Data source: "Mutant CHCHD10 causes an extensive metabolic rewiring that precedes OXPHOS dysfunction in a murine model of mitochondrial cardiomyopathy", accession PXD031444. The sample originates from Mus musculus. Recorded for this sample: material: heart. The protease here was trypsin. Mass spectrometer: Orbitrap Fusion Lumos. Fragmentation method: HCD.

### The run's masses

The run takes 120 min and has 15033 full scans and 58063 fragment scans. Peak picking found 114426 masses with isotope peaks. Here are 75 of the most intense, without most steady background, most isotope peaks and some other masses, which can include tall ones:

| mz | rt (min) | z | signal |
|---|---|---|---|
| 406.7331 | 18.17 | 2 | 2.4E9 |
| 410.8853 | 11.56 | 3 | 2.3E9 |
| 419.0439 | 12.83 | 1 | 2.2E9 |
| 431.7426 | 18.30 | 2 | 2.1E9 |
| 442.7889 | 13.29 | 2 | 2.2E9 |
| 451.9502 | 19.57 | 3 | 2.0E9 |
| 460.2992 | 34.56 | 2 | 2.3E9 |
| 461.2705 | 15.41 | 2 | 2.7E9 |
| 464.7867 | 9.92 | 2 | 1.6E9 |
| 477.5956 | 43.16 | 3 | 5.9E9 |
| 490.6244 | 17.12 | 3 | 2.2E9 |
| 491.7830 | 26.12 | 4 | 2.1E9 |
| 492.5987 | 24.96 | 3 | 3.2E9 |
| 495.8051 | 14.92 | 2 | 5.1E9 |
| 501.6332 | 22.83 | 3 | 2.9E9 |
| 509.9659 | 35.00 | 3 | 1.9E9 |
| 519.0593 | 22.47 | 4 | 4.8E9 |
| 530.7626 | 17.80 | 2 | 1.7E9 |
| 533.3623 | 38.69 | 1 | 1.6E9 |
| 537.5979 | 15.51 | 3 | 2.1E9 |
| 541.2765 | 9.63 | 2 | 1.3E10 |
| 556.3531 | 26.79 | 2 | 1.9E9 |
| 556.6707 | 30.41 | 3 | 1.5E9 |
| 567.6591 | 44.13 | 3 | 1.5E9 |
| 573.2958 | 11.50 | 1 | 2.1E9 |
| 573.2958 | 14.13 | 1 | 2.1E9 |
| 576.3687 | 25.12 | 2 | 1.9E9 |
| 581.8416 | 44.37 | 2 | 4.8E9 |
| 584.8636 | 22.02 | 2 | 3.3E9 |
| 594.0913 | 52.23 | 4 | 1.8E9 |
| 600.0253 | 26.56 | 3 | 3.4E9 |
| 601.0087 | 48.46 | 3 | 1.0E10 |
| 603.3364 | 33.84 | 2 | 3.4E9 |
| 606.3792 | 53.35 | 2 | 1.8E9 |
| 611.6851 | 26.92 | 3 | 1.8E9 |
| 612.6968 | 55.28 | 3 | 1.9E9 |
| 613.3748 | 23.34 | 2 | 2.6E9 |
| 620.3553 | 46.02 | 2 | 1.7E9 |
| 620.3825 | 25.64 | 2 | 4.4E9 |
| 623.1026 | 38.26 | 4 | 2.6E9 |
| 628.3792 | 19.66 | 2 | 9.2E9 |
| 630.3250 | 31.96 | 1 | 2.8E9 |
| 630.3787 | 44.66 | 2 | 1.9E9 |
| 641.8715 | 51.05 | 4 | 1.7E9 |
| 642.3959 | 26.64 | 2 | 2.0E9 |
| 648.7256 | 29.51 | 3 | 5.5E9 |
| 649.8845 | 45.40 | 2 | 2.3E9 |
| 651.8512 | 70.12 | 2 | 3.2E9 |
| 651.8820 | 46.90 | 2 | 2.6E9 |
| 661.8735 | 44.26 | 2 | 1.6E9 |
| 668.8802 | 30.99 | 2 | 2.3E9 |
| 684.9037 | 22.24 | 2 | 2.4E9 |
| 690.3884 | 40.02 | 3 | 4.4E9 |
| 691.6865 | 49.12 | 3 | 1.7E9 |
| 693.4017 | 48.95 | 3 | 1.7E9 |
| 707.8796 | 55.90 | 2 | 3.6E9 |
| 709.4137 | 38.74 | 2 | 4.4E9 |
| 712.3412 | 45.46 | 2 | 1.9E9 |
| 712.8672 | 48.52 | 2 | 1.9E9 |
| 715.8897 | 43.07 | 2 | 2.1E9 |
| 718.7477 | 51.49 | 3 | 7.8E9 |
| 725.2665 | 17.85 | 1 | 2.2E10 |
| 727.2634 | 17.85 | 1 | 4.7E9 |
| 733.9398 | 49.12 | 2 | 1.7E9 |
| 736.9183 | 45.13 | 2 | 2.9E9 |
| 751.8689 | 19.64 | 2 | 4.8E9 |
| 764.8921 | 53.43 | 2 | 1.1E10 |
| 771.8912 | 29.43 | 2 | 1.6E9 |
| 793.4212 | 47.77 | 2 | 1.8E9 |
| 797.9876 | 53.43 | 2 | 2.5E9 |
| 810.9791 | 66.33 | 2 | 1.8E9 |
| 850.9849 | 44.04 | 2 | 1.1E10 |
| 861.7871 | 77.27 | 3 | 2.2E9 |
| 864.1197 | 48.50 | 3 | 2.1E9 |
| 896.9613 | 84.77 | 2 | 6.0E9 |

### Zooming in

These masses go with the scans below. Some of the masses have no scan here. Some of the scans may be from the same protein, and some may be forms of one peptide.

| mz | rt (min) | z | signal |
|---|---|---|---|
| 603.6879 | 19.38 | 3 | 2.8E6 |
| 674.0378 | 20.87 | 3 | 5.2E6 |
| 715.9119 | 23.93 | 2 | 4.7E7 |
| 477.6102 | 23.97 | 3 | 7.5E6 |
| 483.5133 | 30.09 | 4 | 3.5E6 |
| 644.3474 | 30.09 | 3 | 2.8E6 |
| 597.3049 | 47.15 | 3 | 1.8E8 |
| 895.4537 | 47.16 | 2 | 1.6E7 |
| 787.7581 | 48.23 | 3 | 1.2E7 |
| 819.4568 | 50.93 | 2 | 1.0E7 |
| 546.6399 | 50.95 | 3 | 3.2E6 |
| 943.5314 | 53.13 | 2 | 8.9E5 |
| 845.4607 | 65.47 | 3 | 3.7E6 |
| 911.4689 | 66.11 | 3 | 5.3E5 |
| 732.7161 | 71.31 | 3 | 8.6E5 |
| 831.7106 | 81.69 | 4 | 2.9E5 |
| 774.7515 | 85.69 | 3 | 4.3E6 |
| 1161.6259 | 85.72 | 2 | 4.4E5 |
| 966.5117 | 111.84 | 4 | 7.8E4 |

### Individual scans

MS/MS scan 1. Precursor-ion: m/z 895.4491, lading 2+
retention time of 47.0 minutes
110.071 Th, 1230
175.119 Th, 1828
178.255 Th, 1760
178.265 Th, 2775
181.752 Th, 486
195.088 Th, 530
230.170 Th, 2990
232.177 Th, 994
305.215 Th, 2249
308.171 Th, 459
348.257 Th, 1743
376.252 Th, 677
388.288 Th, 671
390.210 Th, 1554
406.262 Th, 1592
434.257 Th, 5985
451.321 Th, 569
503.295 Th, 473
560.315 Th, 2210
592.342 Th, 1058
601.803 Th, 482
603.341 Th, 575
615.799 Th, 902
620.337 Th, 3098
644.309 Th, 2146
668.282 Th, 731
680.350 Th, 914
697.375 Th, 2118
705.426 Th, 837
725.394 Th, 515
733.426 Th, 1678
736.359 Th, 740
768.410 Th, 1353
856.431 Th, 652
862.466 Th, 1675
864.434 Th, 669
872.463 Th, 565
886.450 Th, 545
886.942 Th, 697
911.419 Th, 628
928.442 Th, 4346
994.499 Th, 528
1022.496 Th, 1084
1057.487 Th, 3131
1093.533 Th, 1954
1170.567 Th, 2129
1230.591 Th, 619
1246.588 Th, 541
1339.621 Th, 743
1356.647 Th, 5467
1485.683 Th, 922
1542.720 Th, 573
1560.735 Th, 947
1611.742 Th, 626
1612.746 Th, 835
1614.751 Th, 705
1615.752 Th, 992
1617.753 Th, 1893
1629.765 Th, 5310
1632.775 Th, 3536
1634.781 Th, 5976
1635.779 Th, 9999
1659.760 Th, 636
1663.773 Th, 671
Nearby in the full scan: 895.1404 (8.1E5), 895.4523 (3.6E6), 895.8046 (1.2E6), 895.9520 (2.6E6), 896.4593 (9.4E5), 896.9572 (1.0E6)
Peak annotations: y1 +R 175.12 | y4 +GGT 390.21 | y5 +I 503.30 | y6 +G 560.32 | y7 +H 697.38 | y8 +A 768.41 | y9 +C(cam) 928.44 | y10 +E 1057.49 | y11 +I 1170.57 | y12 +W 1356.65 | b1 +(tmtpro)-E 434.26 | b2 +W 620.34 | b3 +I 733.43 | b4 +E 862.47 | b5 +C(cam) 1022.50 | b6 +A 1093.53 | b7 +H 1230.59 | b7^2+ 615.80 | b8^2+ +G 644.31 | y7-17 680.35 | y9-17 911.42 | y12-17 1339.62 | a1 406.26 | a2 592.34 | a3 705.43 | a5 994.50 | precursor-18^2+ 886.45 | precursor-17^2+ 886.94 | internal HG 195.09 | internal HGI 308.17 | immonium H 110.07 | whole tag 305.22
Peptide: (tmtpro)-EWIEC(cam)AHGIGGTR
Confidence: fairly high, 90%
From: NADH dehydrogenase [ubiquinone] iron-sulfur protein 5 (Ndufs5, Q99LY9)

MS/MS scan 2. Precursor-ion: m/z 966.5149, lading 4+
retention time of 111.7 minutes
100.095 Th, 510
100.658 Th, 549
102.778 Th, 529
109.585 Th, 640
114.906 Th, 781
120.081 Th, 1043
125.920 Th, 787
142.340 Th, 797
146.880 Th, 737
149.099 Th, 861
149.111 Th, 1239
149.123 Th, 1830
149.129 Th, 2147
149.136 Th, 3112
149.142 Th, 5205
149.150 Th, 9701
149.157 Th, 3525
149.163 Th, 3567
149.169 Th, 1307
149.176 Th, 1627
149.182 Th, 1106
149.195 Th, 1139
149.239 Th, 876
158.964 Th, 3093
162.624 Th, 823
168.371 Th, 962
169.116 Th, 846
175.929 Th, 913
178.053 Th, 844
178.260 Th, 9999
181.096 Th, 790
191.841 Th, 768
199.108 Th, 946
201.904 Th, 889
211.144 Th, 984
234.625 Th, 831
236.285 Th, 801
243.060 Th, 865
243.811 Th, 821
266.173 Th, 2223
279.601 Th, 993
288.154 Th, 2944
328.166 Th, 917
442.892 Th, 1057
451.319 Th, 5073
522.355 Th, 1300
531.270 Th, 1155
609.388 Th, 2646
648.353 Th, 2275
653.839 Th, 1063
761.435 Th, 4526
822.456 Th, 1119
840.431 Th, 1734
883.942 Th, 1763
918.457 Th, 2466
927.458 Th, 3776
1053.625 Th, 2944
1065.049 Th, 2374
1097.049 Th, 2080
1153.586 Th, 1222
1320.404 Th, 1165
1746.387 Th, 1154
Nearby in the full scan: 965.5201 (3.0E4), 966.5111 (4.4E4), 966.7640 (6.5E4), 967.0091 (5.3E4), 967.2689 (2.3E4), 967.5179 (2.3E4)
Peak annotations: y1 +K(tmtpro) 451.32 | y2 +A 522.36 | y3 +S 609.39 | y7 1053.63 | b9^2+ 840.43 | b10^2+ +S 883.94 | b11^2+ +S 927.46 | b14^2+ +PIE 1097.05 | b15^2+ +I 1153.59 | b11-18^2+ 918.46 | immonium F 120.08
Peptide: (tmtpro)-M(ox)K(tmtpro)ESETFSDSSPIEIIDEFPTFVSAK(tmtpro)
Confidence: fairly high, 90%
From: Reticulon-4 (Rtn4, Q99P72)

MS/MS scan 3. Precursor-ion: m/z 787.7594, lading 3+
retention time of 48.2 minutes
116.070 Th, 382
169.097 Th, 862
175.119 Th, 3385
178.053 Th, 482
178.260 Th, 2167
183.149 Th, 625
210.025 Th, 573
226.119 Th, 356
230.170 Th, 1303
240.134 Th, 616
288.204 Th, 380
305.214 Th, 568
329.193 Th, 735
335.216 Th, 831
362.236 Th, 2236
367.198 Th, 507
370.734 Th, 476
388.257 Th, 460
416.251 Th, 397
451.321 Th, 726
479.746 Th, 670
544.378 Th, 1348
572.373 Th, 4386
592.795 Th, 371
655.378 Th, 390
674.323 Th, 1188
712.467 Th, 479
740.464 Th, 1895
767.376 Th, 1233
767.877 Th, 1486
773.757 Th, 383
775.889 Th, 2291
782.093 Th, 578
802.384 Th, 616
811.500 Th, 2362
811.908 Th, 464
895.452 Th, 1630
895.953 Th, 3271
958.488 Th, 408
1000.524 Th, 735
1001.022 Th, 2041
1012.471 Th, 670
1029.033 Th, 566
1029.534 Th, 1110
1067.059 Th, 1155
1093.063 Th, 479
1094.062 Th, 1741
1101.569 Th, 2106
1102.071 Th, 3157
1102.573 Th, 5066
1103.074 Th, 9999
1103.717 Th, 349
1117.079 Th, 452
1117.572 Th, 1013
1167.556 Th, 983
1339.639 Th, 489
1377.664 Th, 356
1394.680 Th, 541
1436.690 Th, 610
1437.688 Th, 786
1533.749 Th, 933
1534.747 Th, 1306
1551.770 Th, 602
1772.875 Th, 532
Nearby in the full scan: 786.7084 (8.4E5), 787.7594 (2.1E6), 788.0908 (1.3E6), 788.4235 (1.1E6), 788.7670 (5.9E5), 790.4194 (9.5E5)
Peak annotations: y1 +R 175.12 | y5 674.32 | y6 +Q 802.38 | y7 +R 958.49 | y7^2+ 479.75 | y9^2+ +PE 592.80 | y13^2+ 775.89 | y16^2+ +PAA 895.45 | y18^2+ +PL 1000.52 | b1 +(tmtpro)-G 362.24 | b3 +PL 572.37 | b5 +PA 740.46 | b6 +A 811.50 | y9-17 1167.56 | y11-17 1339.64 | y12-17 1436.69 | y13-17 1533.75 | y13-17^2+ 767.38 | y16-17 1772.88 | a3 544.38 | a5 712.47 | internal PAA 240.13 | internal APPT 367.20 | whole tag 305.21 | y13-17^2+ isotope 767.88 | y16^2+ isotope 895.95 | y12-17 isotope 1437.69 | y13-17 isotope 1534.75
Peptide: (tmtpro)-GPLPAAPPTAPERQPSWER
Confidence: high, 99%
From: Reticulon-4 (Rtn4, Q99P72)

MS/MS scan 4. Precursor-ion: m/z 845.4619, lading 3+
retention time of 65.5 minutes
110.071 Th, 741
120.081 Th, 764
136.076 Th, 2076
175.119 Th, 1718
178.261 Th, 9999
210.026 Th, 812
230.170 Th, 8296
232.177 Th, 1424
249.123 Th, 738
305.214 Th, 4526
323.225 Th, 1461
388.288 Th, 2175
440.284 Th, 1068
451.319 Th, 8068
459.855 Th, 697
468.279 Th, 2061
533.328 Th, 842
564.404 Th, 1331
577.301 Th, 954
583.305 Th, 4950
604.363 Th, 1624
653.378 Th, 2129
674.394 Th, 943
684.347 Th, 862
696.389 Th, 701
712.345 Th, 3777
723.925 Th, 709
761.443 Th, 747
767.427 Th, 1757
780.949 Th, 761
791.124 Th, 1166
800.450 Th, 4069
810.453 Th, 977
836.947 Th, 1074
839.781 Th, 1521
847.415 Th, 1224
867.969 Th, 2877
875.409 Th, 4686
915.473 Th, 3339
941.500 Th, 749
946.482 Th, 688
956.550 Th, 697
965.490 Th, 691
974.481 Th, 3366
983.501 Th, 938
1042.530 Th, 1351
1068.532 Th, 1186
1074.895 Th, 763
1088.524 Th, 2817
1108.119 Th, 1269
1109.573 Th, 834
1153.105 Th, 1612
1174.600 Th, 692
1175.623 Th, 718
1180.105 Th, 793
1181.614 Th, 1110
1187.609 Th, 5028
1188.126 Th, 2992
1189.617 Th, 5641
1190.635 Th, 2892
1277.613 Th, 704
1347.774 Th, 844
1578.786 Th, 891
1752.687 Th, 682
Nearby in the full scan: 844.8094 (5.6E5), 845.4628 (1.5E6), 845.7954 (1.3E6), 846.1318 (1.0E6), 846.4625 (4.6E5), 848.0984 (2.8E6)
Peak annotations: y1 +K(tmtpro) 451.32 | y3 +SD 653.38 | y4 +F 800.45 | y5 +D 915.47 | y6 +K(tmtpro) 1347.77 | y6^2+ 674.39 | y7^2+ +V 723.93 | y8^2+ +N 780.95 | b1 +(tmtpro)-Y 468.28 | b2 +D 583.31 | b3 +E 712.35 | b4 +Y 875.41 | b5 +V 974.48 | b6 +N 1088.52 | b7 +V 1187.61 | b8^2+ +K(tmtpro) 810.45 | b9^2+ +D 867.97 | b10^2+ +F 941.50 | b12^2+ +SD 1042.53 | a1 440.28 | a3 684.35 | a4 847.42 | a5 946.48 | precursor-17^3+ 839.78 | immonium F 120.08 | immonium Y 136.08 | whole tag 305.21
Peptide: (tmtpro)-YDEYVNVK(tmtpro)DFSDK(tmtpro)
Confidence: high, 99%
From: Programmed cell death 6-interacting protein (Pdcd6ip, Q9WU78)

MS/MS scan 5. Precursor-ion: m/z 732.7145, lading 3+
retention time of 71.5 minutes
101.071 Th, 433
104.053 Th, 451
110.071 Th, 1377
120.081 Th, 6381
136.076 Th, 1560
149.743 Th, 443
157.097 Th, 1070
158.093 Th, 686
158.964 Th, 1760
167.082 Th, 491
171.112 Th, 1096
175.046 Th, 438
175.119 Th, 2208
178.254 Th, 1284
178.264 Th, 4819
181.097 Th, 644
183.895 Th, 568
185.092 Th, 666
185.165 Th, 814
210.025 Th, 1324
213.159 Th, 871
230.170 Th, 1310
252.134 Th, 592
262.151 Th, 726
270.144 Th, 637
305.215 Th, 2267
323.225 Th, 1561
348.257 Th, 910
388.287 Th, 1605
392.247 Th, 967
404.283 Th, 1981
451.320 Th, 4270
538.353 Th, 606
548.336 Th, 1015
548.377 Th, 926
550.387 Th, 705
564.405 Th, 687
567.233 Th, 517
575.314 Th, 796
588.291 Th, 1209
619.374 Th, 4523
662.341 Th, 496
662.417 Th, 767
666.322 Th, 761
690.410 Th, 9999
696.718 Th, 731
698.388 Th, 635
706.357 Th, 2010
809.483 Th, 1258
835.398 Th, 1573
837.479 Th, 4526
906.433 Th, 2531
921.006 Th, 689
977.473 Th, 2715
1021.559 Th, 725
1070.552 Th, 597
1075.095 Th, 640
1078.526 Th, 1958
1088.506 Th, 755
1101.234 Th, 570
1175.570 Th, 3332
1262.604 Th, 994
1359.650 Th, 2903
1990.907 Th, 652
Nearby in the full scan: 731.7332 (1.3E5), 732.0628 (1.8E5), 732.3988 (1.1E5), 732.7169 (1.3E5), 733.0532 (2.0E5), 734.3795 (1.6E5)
Peak annotations: y1 +R 175.12 | y2 +S 262.15 | y5 +AEI 575.31 | y6 +M 706.36 | y7 +E 835.40 | y8 +A 906.43 | y9 +A 977.47 | y10 +T 1078.53 | y11 +P 1175.57 | y11^2+ 588.29 | y12 +S 1262.60 | y13 +P 1359.65 | b1 +(tmtpro)-V 404.28 | b3 +SG 548.34 | b4 +A 619.37 | b5 +A 690.41 | b6 +F 837.48 | b8 +PS 1021.56 | y1-17 158.09 | a5 662.42 | a6 809.48 | internal PS-28 157.10 | internal PS-18 167.08 | internal PS 185.09 | internal PTA-18 252.13 | internal PTA 270.14 | immonium M 104.05 | immonium F 120.08 | whole tag 305.22
Peptide: (tmtpro)-VSGAAFPSPTAAEMAEISR
Confidence: high, 99%
From: Mitochondrial fission factor (Mff, A0A1S6GWG0)

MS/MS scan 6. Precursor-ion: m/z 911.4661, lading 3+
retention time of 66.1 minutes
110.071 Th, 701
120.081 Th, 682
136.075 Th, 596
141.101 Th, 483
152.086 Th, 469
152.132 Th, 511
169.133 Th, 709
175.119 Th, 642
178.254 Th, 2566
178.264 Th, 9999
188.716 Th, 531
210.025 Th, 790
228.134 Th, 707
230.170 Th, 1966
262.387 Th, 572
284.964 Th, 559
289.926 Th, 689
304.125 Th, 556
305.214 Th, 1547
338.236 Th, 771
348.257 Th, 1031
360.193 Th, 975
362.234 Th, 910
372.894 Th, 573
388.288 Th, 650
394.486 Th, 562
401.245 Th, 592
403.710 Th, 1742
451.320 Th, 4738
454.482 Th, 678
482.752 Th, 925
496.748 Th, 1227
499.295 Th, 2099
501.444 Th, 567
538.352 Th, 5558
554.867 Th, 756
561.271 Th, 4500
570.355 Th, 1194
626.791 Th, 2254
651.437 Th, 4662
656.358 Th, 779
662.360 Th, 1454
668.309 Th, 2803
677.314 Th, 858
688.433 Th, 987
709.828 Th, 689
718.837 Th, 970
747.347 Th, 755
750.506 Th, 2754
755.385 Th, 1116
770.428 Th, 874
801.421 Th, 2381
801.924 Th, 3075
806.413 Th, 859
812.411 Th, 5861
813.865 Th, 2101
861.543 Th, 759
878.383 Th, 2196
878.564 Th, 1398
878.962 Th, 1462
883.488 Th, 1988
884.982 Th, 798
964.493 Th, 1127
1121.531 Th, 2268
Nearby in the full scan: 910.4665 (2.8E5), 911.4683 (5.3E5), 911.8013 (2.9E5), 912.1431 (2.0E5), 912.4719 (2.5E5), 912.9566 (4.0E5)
Peak annotations: y1 +K(tmtpro) 451.32 | y2 +S 538.35 | y3 +L 651.44 | y4 +V 750.51 | y5 +Q 878.56 | b1 +(tmtpro)-G 362.23 | b2 +H 499.30 | b3 +Y 662.36 | b4^2+ +G 360.19 | b5 +S 806.41 | b5^2+ 403.71 | b6^2+ +W 496.75 | b7 +E 1121.53 | b7^2+ 561.27 | b8^2+ +M 626.79 | b9^2+ +T 677.31 | b12^2+ +TGD 813.87 | b13^2+ +E 878.38 | y5-17 861.54 | b9-18^2+ 668.31 | b10-18^2+ 718.84 | b11-18^2+ 747.35 | internal VQ 228.13 | immonium H 110.07 | immonium Y 136.08 | whole tag 305.21
Peptide: (tmtpro)-GHYGSWEMTTGDEVQVLSK(tmtpro)
Confidence: high, 99%
From: Protein Niban 1 (Niban1, Q3UW53)

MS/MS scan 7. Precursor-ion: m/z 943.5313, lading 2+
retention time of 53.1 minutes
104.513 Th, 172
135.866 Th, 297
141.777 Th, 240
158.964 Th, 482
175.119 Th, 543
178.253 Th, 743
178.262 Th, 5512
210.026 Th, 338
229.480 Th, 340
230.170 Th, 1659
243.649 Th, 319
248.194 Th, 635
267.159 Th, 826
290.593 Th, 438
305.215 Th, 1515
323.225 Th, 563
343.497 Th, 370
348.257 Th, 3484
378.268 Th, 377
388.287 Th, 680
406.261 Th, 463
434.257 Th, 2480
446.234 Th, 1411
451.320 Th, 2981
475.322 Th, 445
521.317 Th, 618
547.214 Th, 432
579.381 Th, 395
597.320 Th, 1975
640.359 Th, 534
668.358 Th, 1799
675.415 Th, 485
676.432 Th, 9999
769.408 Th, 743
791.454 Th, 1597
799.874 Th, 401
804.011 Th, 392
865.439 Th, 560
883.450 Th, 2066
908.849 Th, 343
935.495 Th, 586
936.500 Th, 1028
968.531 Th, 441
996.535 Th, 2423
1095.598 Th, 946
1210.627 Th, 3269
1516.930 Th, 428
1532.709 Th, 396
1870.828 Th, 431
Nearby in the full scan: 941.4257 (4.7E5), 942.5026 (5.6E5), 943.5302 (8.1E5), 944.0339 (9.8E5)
Peak annotations: y1 +K(tmtpro) 451.32 | y2 +Q 579.38 | y3 +P 676.43 | y4 +D 791.45 | b1 +(tmtpro)-E 434.26 | b2 +Y 597.32 | b3 +A 668.36 | b4 +T 769.41 | b5 +N 883.45 | b6 +L 996.54 | b7 +V 1095.60 | b8 +D 1210.63 | b5-18 865.44 | a1 406.26 | a3 640.36 | a6 968.53 | whole tag 305.22
Peptide: (tmtpro)-EYATNLVDPQK(tmtpro)
Confidence: high, 99%
From: Large neutral amino acids transporter small subunit 3 (Slc43a1, Q8BSM7)

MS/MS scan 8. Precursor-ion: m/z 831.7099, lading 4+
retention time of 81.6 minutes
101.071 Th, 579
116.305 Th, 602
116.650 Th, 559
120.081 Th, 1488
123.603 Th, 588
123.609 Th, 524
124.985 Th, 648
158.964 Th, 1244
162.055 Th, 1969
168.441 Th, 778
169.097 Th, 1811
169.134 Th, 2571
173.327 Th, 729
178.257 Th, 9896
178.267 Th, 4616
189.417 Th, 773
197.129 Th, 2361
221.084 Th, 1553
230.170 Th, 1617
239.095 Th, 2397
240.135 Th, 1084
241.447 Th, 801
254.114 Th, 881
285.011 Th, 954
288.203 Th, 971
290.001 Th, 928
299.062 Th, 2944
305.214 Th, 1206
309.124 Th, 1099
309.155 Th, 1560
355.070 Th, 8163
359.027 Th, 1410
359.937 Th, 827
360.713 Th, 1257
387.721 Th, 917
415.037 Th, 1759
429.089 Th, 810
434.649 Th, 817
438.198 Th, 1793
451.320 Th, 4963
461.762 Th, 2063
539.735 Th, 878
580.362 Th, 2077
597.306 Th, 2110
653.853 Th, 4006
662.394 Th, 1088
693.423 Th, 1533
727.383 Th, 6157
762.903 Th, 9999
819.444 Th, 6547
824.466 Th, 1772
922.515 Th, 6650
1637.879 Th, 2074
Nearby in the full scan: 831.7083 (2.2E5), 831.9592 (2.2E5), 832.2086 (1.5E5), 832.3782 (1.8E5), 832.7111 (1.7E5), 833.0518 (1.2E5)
Peak annotations: y1 +K(tmtpro) 451.32 | y2 +E 580.36 | y6 922.52 | y6^2+ 461.76 | b4 662.39 | b9^2+ 597.31 | b10^2+ +L 653.85 | b11^2+ +F 727.38 | b12^2+ +A 762.90 | b13 +L 1637.88 | b13^2+ 819.44 | y4-18^2+ 360.71 | internal PA 169.10 | internal PV-28 169.13 | internal PV 197.13 | internal PAA 240.14 | immonium F 120.08 | whole tag 305.21
Peptide: (tmtpro)-RGSGSVDETLFALPAASEPVIPSSAEK(tmtpro)
Confidence: fairly high, 90%
From: Reticulon-4 (Rtn4, Q99P72)

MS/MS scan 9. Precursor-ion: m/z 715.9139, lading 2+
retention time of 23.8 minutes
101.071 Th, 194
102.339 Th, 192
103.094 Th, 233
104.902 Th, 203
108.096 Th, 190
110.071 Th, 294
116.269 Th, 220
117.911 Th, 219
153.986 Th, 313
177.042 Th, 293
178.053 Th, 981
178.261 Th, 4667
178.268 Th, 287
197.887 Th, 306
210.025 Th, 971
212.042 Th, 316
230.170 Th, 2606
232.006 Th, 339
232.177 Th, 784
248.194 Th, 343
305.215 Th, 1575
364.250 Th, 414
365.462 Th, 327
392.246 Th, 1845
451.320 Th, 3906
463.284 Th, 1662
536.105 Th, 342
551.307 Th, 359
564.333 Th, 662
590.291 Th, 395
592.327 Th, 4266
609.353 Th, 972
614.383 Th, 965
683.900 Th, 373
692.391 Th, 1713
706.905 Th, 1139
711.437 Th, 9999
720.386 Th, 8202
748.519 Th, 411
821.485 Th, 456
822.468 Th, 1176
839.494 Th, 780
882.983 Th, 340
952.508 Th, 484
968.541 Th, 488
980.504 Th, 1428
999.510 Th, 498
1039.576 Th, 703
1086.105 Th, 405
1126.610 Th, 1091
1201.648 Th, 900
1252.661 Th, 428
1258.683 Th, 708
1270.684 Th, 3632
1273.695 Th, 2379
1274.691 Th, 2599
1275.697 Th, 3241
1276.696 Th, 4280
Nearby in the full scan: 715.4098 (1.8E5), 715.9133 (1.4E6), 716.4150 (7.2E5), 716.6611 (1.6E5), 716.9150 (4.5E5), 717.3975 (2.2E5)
Peak annotations: y1 +K(tmtpro) 451.32 | y2 +Y 614.38 | y3 +P 711.44 | y4 +Q 839.49 | y5 +E 968.54 | y6 +A 1039.58 | b1 +(tmtpro)-S 392.25 | b2 +A 463.28 | b3 +E 592.33 | b4 +Q 720.39 | b6 +PY 980.50 | y4-18 821.49 | y4-17 822.47 | a1 364.25 | a3 564.33 | a4 692.39 | a6 952.51 | precursor-18^2+ 706.91 | immonium Q 101.07 | whole tag 305.22
Peptide: (tmtpro)-SAEQPYK(tmtpro)
Confidence: high, 99%
From: NADH dehydrogenase [ubiquinone] iron-sulfur protein 5 (Ndufs5, Q99LY9)

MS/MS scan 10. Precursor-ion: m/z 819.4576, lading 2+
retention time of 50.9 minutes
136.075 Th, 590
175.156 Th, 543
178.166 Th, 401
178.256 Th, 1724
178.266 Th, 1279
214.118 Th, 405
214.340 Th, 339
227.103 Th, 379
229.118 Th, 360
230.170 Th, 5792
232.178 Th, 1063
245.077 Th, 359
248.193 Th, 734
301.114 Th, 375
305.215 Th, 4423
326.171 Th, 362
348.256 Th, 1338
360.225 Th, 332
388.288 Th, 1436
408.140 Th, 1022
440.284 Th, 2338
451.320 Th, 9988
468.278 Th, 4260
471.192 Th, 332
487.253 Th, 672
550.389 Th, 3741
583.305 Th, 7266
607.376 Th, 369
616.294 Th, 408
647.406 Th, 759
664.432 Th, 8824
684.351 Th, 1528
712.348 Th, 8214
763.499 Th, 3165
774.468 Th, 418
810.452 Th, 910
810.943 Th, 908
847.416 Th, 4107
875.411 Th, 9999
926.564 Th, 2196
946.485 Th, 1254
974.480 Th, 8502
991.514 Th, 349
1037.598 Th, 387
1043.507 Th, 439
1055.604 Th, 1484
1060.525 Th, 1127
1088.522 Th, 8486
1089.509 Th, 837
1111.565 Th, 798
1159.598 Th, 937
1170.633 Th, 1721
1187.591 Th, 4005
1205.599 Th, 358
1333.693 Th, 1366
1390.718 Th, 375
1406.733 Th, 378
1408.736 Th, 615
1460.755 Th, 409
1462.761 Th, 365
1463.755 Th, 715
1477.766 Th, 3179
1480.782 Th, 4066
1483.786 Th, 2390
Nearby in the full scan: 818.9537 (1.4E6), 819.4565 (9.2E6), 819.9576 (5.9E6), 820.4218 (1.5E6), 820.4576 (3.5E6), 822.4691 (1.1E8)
Against scan 4, this peptide measures about 896.46 Da lighter. Shared peaks include scan 4's b1, b2, b3, b4, b5, b6, b7 and y1.
Peak annotations: y1 +K(tmtpro) 451.32 | y2 +V 550.39 | y3 +N 664.43 | y4 +V 763.50 | y5 +Y 926.56 | y6 +E 1055.60 | y7 +D 1170.63 | b1 +(tmtpro)-Y 468.28 | b2 +D 583.31 | b3 +E 712.35 | b4 +Y 875.41 | b5 +V 974.48 | b6 +N 1088.52 | b7 +V 1187.59 | y3-17 647.41 | y6-18 1037.60 | a1 440.28 | a3 684.35 | a4 847.42 | a5 946.49 | a6 1060.53 | a7 1159.60 | precursor-18^2+ 810.45 | precursor-17^2+ 810.94 | internal VN 214.12 | internal DE 245.08 | internal DEY 408.14 | immonium Y 136.08 | whole tag 305.22
Peptide: (tmtpro)-YDEYVNVK(tmtpro)
Confidence: high, 99%
From: Programmed cell death 6-interacting protein (Pdcd6ip, Q9WU78)

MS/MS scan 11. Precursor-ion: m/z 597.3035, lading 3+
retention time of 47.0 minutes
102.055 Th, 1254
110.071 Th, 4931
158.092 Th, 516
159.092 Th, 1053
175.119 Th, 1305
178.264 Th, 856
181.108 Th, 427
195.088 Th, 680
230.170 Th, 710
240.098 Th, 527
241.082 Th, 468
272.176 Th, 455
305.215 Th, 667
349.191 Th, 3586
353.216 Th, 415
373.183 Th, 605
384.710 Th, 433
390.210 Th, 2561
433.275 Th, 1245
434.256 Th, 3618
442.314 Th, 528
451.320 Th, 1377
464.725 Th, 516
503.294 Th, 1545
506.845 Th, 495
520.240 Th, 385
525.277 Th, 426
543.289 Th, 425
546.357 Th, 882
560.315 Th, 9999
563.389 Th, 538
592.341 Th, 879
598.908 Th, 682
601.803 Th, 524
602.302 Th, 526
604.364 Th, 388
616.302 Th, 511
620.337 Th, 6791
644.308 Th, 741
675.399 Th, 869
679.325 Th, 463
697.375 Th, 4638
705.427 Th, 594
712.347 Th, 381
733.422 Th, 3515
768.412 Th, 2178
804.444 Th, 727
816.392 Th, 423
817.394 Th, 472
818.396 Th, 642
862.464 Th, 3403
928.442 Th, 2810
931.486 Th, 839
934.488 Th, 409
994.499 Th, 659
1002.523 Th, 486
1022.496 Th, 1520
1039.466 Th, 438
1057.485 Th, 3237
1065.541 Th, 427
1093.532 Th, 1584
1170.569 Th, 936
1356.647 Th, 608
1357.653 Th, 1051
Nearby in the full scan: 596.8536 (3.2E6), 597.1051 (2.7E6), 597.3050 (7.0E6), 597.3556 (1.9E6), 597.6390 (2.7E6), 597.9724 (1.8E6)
The same neutral mass as scan 1, in a different charge state and at about the same time. Shared peaks include that scan's y5, y6, y7, y8, y9, y10, y11 and y12.
Peak annotations: y1 +R 175.12 | y4 +GGT 390.21 | y5 +I 503.29 | y6 +G 560.32 | y7 +H 697.38 | y7^2+ 349.19 | y8 +A 768.41 | y8^2+ 384.71 | y9 +C(cam) 928.44 | y9^2+ 464.73 | y10 +E 1057.49 | y11 +I 1170.57 | y12 +W 1356.65 | b1 +(tmtpro)-E 434.26 | b2 +W 620.34 | b3 +I 733.42 | b4 +E 862.46 | b5 +C(cam) 1022.50 | b6 +A 1093.53 | b8^2+ +HG 644.31 | y1-17 158.09 | y4-17 373.18 | y6-17 543.29 | y10-18 1039.47 | y10-18^2+ 520.24 | a2 592.34 | a3 705.43 | a5 994.50 | a6 1065.54 | internal HG 195.09 | immonium E 102.06 | immonium H 110.07 | immonium W 159.09 | whole tag 305.22
Peptide: (tmtpro)-EWIEC(cam)AHGIGGTR
Confidence: high, 99%
From: NADH dehydrogenase [ubiquinone] iron-sulfur protein 5 (Ndufs5, Q99LY9)

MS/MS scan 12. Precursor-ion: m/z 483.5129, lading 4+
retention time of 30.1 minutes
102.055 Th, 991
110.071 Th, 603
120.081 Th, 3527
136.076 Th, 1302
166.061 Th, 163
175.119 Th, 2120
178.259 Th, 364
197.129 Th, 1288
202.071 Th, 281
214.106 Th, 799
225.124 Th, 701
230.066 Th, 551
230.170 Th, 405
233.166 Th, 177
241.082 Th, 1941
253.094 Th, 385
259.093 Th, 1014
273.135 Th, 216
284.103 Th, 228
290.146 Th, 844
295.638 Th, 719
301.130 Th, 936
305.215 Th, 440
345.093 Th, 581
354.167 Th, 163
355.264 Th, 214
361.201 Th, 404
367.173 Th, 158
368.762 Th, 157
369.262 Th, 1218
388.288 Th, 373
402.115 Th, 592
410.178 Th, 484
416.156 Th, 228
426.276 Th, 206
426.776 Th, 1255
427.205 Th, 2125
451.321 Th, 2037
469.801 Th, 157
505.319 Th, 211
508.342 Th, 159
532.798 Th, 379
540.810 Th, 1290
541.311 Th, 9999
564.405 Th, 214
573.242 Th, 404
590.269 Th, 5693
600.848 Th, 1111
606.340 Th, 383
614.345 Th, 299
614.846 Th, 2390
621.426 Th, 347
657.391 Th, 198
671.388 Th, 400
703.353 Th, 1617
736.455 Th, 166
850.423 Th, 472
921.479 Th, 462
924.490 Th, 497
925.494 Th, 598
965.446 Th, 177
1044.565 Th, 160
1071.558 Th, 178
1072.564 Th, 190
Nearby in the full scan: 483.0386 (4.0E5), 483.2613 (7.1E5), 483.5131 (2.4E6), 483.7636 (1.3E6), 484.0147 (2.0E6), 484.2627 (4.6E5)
Peak annotations: y1 +R 175.12 | y2 +D 290.15 | y3 +H 427.21 | y3^2+ 214.11 | y4 +Y 590.27 | y4^2+ 295.64 | y5 +I 703.35 | y6 +F 850.42 | y7 +D 965.45 | b1^2+ +(tmtpro)-K(tmtpro) 369.26 | b2^2+ +D 426.78 | b4^2+ +ND 541.31 | b5^2+ +F 614.85 | b6^2+ +I 671.39 | y3-17 410.18 | y4-17 573.24 | b4-17^2+ 532.80 | internal HD 253.09 | internal YH-28 273.14 | internal YH 301.13 | internal YHD 416.16 | immonium H 110.07 | immonium F 120.08 | immonium Y 136.08 | whole tag 305.22
Peptide: (tmtpro)-K(tmtpro)DNDFIYHDR
Confidence: high, 99%
From: Programmed cell death 6-interacting protein (Pdcd6ip, Q9WU78)

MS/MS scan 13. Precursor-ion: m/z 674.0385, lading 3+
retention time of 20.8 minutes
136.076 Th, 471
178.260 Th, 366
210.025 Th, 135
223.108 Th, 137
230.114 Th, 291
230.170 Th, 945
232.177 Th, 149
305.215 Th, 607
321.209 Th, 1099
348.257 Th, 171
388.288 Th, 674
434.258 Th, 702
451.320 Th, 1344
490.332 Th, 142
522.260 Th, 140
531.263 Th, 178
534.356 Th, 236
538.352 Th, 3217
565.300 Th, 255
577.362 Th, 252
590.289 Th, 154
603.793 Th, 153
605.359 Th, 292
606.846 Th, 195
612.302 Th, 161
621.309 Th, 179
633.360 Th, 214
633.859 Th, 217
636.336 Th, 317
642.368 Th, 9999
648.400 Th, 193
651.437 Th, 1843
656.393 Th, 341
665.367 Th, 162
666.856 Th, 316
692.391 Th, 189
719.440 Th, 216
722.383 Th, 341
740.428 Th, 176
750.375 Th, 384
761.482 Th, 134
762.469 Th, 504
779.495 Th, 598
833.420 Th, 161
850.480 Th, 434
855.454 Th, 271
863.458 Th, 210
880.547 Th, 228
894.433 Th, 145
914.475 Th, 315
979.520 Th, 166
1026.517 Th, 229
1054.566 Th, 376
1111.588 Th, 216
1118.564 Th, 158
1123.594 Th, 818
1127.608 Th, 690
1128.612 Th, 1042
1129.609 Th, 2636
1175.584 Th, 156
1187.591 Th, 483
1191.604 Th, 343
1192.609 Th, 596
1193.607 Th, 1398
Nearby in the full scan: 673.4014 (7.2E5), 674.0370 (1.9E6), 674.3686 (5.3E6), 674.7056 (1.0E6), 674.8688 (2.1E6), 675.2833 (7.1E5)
Peak annotations: y1 +K(tmtpro) 451.32 | y2 +S 538.35 | y3 +L 651.44 | y4 +Q 779.50 | y5 +T 880.55 | b4 740.43 | b5 +D 855.45 | b7 +GN 1026.52 | b9^2+ +NT 621.31 | y4-18 761.48 | y4-17 762.47 | b9-18^2+ 612.30 | a2 223.11 | internal SGK(tmtpro) 577.36 | internal GK(tmtpro)D 605.36 | internal SGK(tmtpro)D 692.39 | immonium Y 136.08 | whole tag 305.22
Peptide: YSGK(tmtpro)DGNNTQLSK(tmtpro)
Confidence: high, 99%
From: Protein S100-A11 (S100a11, P50543)

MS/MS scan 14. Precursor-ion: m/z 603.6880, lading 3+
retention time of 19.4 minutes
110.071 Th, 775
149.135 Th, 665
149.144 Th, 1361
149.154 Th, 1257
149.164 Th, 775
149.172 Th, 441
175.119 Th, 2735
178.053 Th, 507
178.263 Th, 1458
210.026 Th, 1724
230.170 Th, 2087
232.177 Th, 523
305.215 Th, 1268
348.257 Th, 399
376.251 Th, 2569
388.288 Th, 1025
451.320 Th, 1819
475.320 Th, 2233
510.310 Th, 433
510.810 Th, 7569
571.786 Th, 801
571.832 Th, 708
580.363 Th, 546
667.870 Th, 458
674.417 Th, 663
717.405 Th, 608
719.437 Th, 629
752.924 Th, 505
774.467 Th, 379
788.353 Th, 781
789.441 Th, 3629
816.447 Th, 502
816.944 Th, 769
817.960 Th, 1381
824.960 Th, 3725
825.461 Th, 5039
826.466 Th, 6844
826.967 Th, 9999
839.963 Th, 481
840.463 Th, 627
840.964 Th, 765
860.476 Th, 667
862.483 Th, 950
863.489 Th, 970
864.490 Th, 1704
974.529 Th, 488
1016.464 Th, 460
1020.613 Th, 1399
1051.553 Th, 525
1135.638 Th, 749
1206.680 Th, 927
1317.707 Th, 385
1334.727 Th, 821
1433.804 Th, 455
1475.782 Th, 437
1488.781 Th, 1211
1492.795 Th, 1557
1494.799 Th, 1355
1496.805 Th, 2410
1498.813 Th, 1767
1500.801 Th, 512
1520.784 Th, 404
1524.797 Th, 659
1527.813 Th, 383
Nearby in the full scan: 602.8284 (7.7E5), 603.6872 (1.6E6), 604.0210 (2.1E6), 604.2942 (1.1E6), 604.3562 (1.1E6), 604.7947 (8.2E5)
Peak annotations: y1 +R 175.12 | y6 1020.61 | y6^2+ 510.81 | y7 +D 1135.64 | y8 +A 1206.68 | y9 +Q 1334.73 | y9^2+ 667.87 | y10 +V 1433.80 | y10^2+ 717.41 | b1 +(tmtpro)-A 376.25 | b2 +V 475.32 | b4 +QA 674.42 | b5 +D 789.44 | b7 +GQ 974.53 | y3-17 719.44 | y9-17 1317.71 | a1 348.26 | whole tag 305.22
Peptide: (tmtpro)-AVQADGQVK(tmtpro)ER
Confidence: high, 99%
From: Programmed cell death 6-interacting protein (Pdcd6ip, Q9WU78)

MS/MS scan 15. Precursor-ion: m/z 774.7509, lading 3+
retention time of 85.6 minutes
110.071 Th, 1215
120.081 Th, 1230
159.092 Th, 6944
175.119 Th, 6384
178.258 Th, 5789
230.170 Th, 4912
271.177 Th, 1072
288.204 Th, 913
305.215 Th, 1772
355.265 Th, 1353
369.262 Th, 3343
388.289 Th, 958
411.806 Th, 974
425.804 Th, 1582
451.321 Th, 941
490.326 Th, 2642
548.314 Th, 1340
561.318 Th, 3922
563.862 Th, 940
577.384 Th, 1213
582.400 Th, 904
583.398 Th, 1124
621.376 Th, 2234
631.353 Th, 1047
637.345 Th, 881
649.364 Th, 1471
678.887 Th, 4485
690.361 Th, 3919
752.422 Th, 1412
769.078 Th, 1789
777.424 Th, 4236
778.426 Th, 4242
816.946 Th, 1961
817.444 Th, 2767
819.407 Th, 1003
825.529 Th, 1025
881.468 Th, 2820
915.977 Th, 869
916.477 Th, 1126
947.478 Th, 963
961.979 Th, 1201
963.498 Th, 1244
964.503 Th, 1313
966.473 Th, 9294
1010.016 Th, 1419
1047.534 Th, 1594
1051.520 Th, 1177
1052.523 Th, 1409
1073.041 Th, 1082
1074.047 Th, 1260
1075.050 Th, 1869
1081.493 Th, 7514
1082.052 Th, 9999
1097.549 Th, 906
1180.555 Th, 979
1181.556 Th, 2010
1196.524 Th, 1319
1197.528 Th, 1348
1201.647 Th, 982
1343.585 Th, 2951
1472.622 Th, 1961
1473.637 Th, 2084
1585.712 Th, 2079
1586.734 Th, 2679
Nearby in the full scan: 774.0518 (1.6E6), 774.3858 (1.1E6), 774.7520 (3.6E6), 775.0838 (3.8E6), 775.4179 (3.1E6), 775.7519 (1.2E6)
Peak annotations: y1 +R 175.12 | y2 +L 288.20 | y4 +C(cam)L 561.32 | y5 +E 690.36 | y6 +E 819.41 | y7 +F 966.47 | y8 +D 1081.49 | y9 +D 1196.52 | y10 +F 1343.59 | y12 +IE 1585.71 | b1^2+ +(tmtpro)-K(tmtpro) 369.26 | b2^2+ +I 425.80 | b3^2+ +E 490.33 | b4^2+ +F 563.86 | b5^2+ +D 621.38 | b6^2+ +D 678.89 | b7^2+ +F 752.42 | b8^2+ +E 816.95 | b9^2+ +E 881.47 | y2-17 271.18 | precursor-17^3+ 769.08 | immonium F 120.08 | whole tag 305.22 | b8^2+ isotope 817.44 | y9 isotope 1197.53
Peptide: (tmtpro)-K(tmtpro)IEFDDFEEC(cam)LLR
Confidence: high, 99%
From: NADH dehydrogenase [ubiquinone] iron-sulfur protein 5 (Ndufs5, Q99LY9)

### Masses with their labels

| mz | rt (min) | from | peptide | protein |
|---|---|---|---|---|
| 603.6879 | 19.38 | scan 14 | (tmtpro)-AVQADGQVK(tmtpro)ER | Pdcd6ip |
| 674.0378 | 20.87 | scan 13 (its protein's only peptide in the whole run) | YSGK(tmtpro)DGNNTQLSK(tmtpro) | S100a11 (rests on one peptide) |
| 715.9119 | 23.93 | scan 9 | (tmtpro)-SAEQPYK(tmtpro) | Ndufs5 |
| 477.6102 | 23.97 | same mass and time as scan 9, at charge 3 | (tmtpro)-SAEQPYK(tmtpro) | Ndufs5 |
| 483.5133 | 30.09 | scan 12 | (tmtpro)-K(tmtpro)DNDFIYHDR | Pdcd6ip |
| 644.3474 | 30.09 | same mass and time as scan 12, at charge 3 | (tmtpro)-K(tmtpro)DNDFIYHDR | Pdcd6ip |
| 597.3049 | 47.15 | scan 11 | (tmtpro)-EWIEC(cam)AHGIGGTR | Ndufs5 |
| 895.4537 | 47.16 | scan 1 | (tmtpro)-EWIEC(cam)AHGIGGTR | Ndufs5 |
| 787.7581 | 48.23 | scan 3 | (tmtpro)-GPLPAAPPTAPERQPSWER | Rtn4 |
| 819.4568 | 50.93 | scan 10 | (tmtpro)-YDEYVNVK(tmtpro) | Pdcd6ip |
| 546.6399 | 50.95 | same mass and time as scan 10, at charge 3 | (tmtpro)-YDEYVNVK(tmtpro) | Pdcd6ip |
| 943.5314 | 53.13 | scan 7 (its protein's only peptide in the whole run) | (tmtpro)-EYATNLVDPQK(tmtpro) | Slc43a1 (rests on one peptide) |
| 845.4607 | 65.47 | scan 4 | (tmtpro)-YDEYVNVK(tmtpro)DFSDK(tmtpro) | Pdcd6ip |
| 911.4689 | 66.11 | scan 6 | (tmtpro)-GHYGSWEMTTGDEVQVLSK(tmtpro) | Niban1 |
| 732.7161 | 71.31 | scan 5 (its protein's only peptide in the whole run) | (tmtpro)-VSGAAFPSPTAAEMAEISR | Mff (rests on one peptide) |
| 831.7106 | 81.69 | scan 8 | (tmtpro)-RGSGSVDETLFALPAASEPVIPSSAEK(tmtpro) | Rtn4 |
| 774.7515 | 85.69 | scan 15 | (tmtpro)-K(tmtpro)IEFDDFEEC(cam)LLR | Ndufs5 |
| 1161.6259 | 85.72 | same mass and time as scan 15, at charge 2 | (tmtpro)-K(tmtpro)IEFDDFEEC(cam)LLR | Ndufs5 |
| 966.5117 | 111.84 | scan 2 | (tmtpro)-M(ox)K(tmtpro)ESETFSDSSPIEIIDEFPTFVSAK(tmtpro) | Rtn4 |

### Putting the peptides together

- Scans 1, 9, 11 and 15: 3 peptides of NADH dehydrogenase [ubiquinone] iron-sulfur protein 5 (Ndufs5, Q99LY9). These scans cover residues 22-28, 39-51 and 57-69 of its 106 residues.
- Scans 2, 3 and 8: 3 peptides of Reticulon-4 (Rtn4, Q99P72). These scans cover residues 90-108, 163-189 and 829-854 of its 1162 residues.
- Scans 4, 10, 12 and 14: 4 peptides of Programmed cell death 6-interacting protein (Pdcd6ip, Q9WU78). These scans cover residues 291-303, 313-322 and 502-512 of its 869 residues.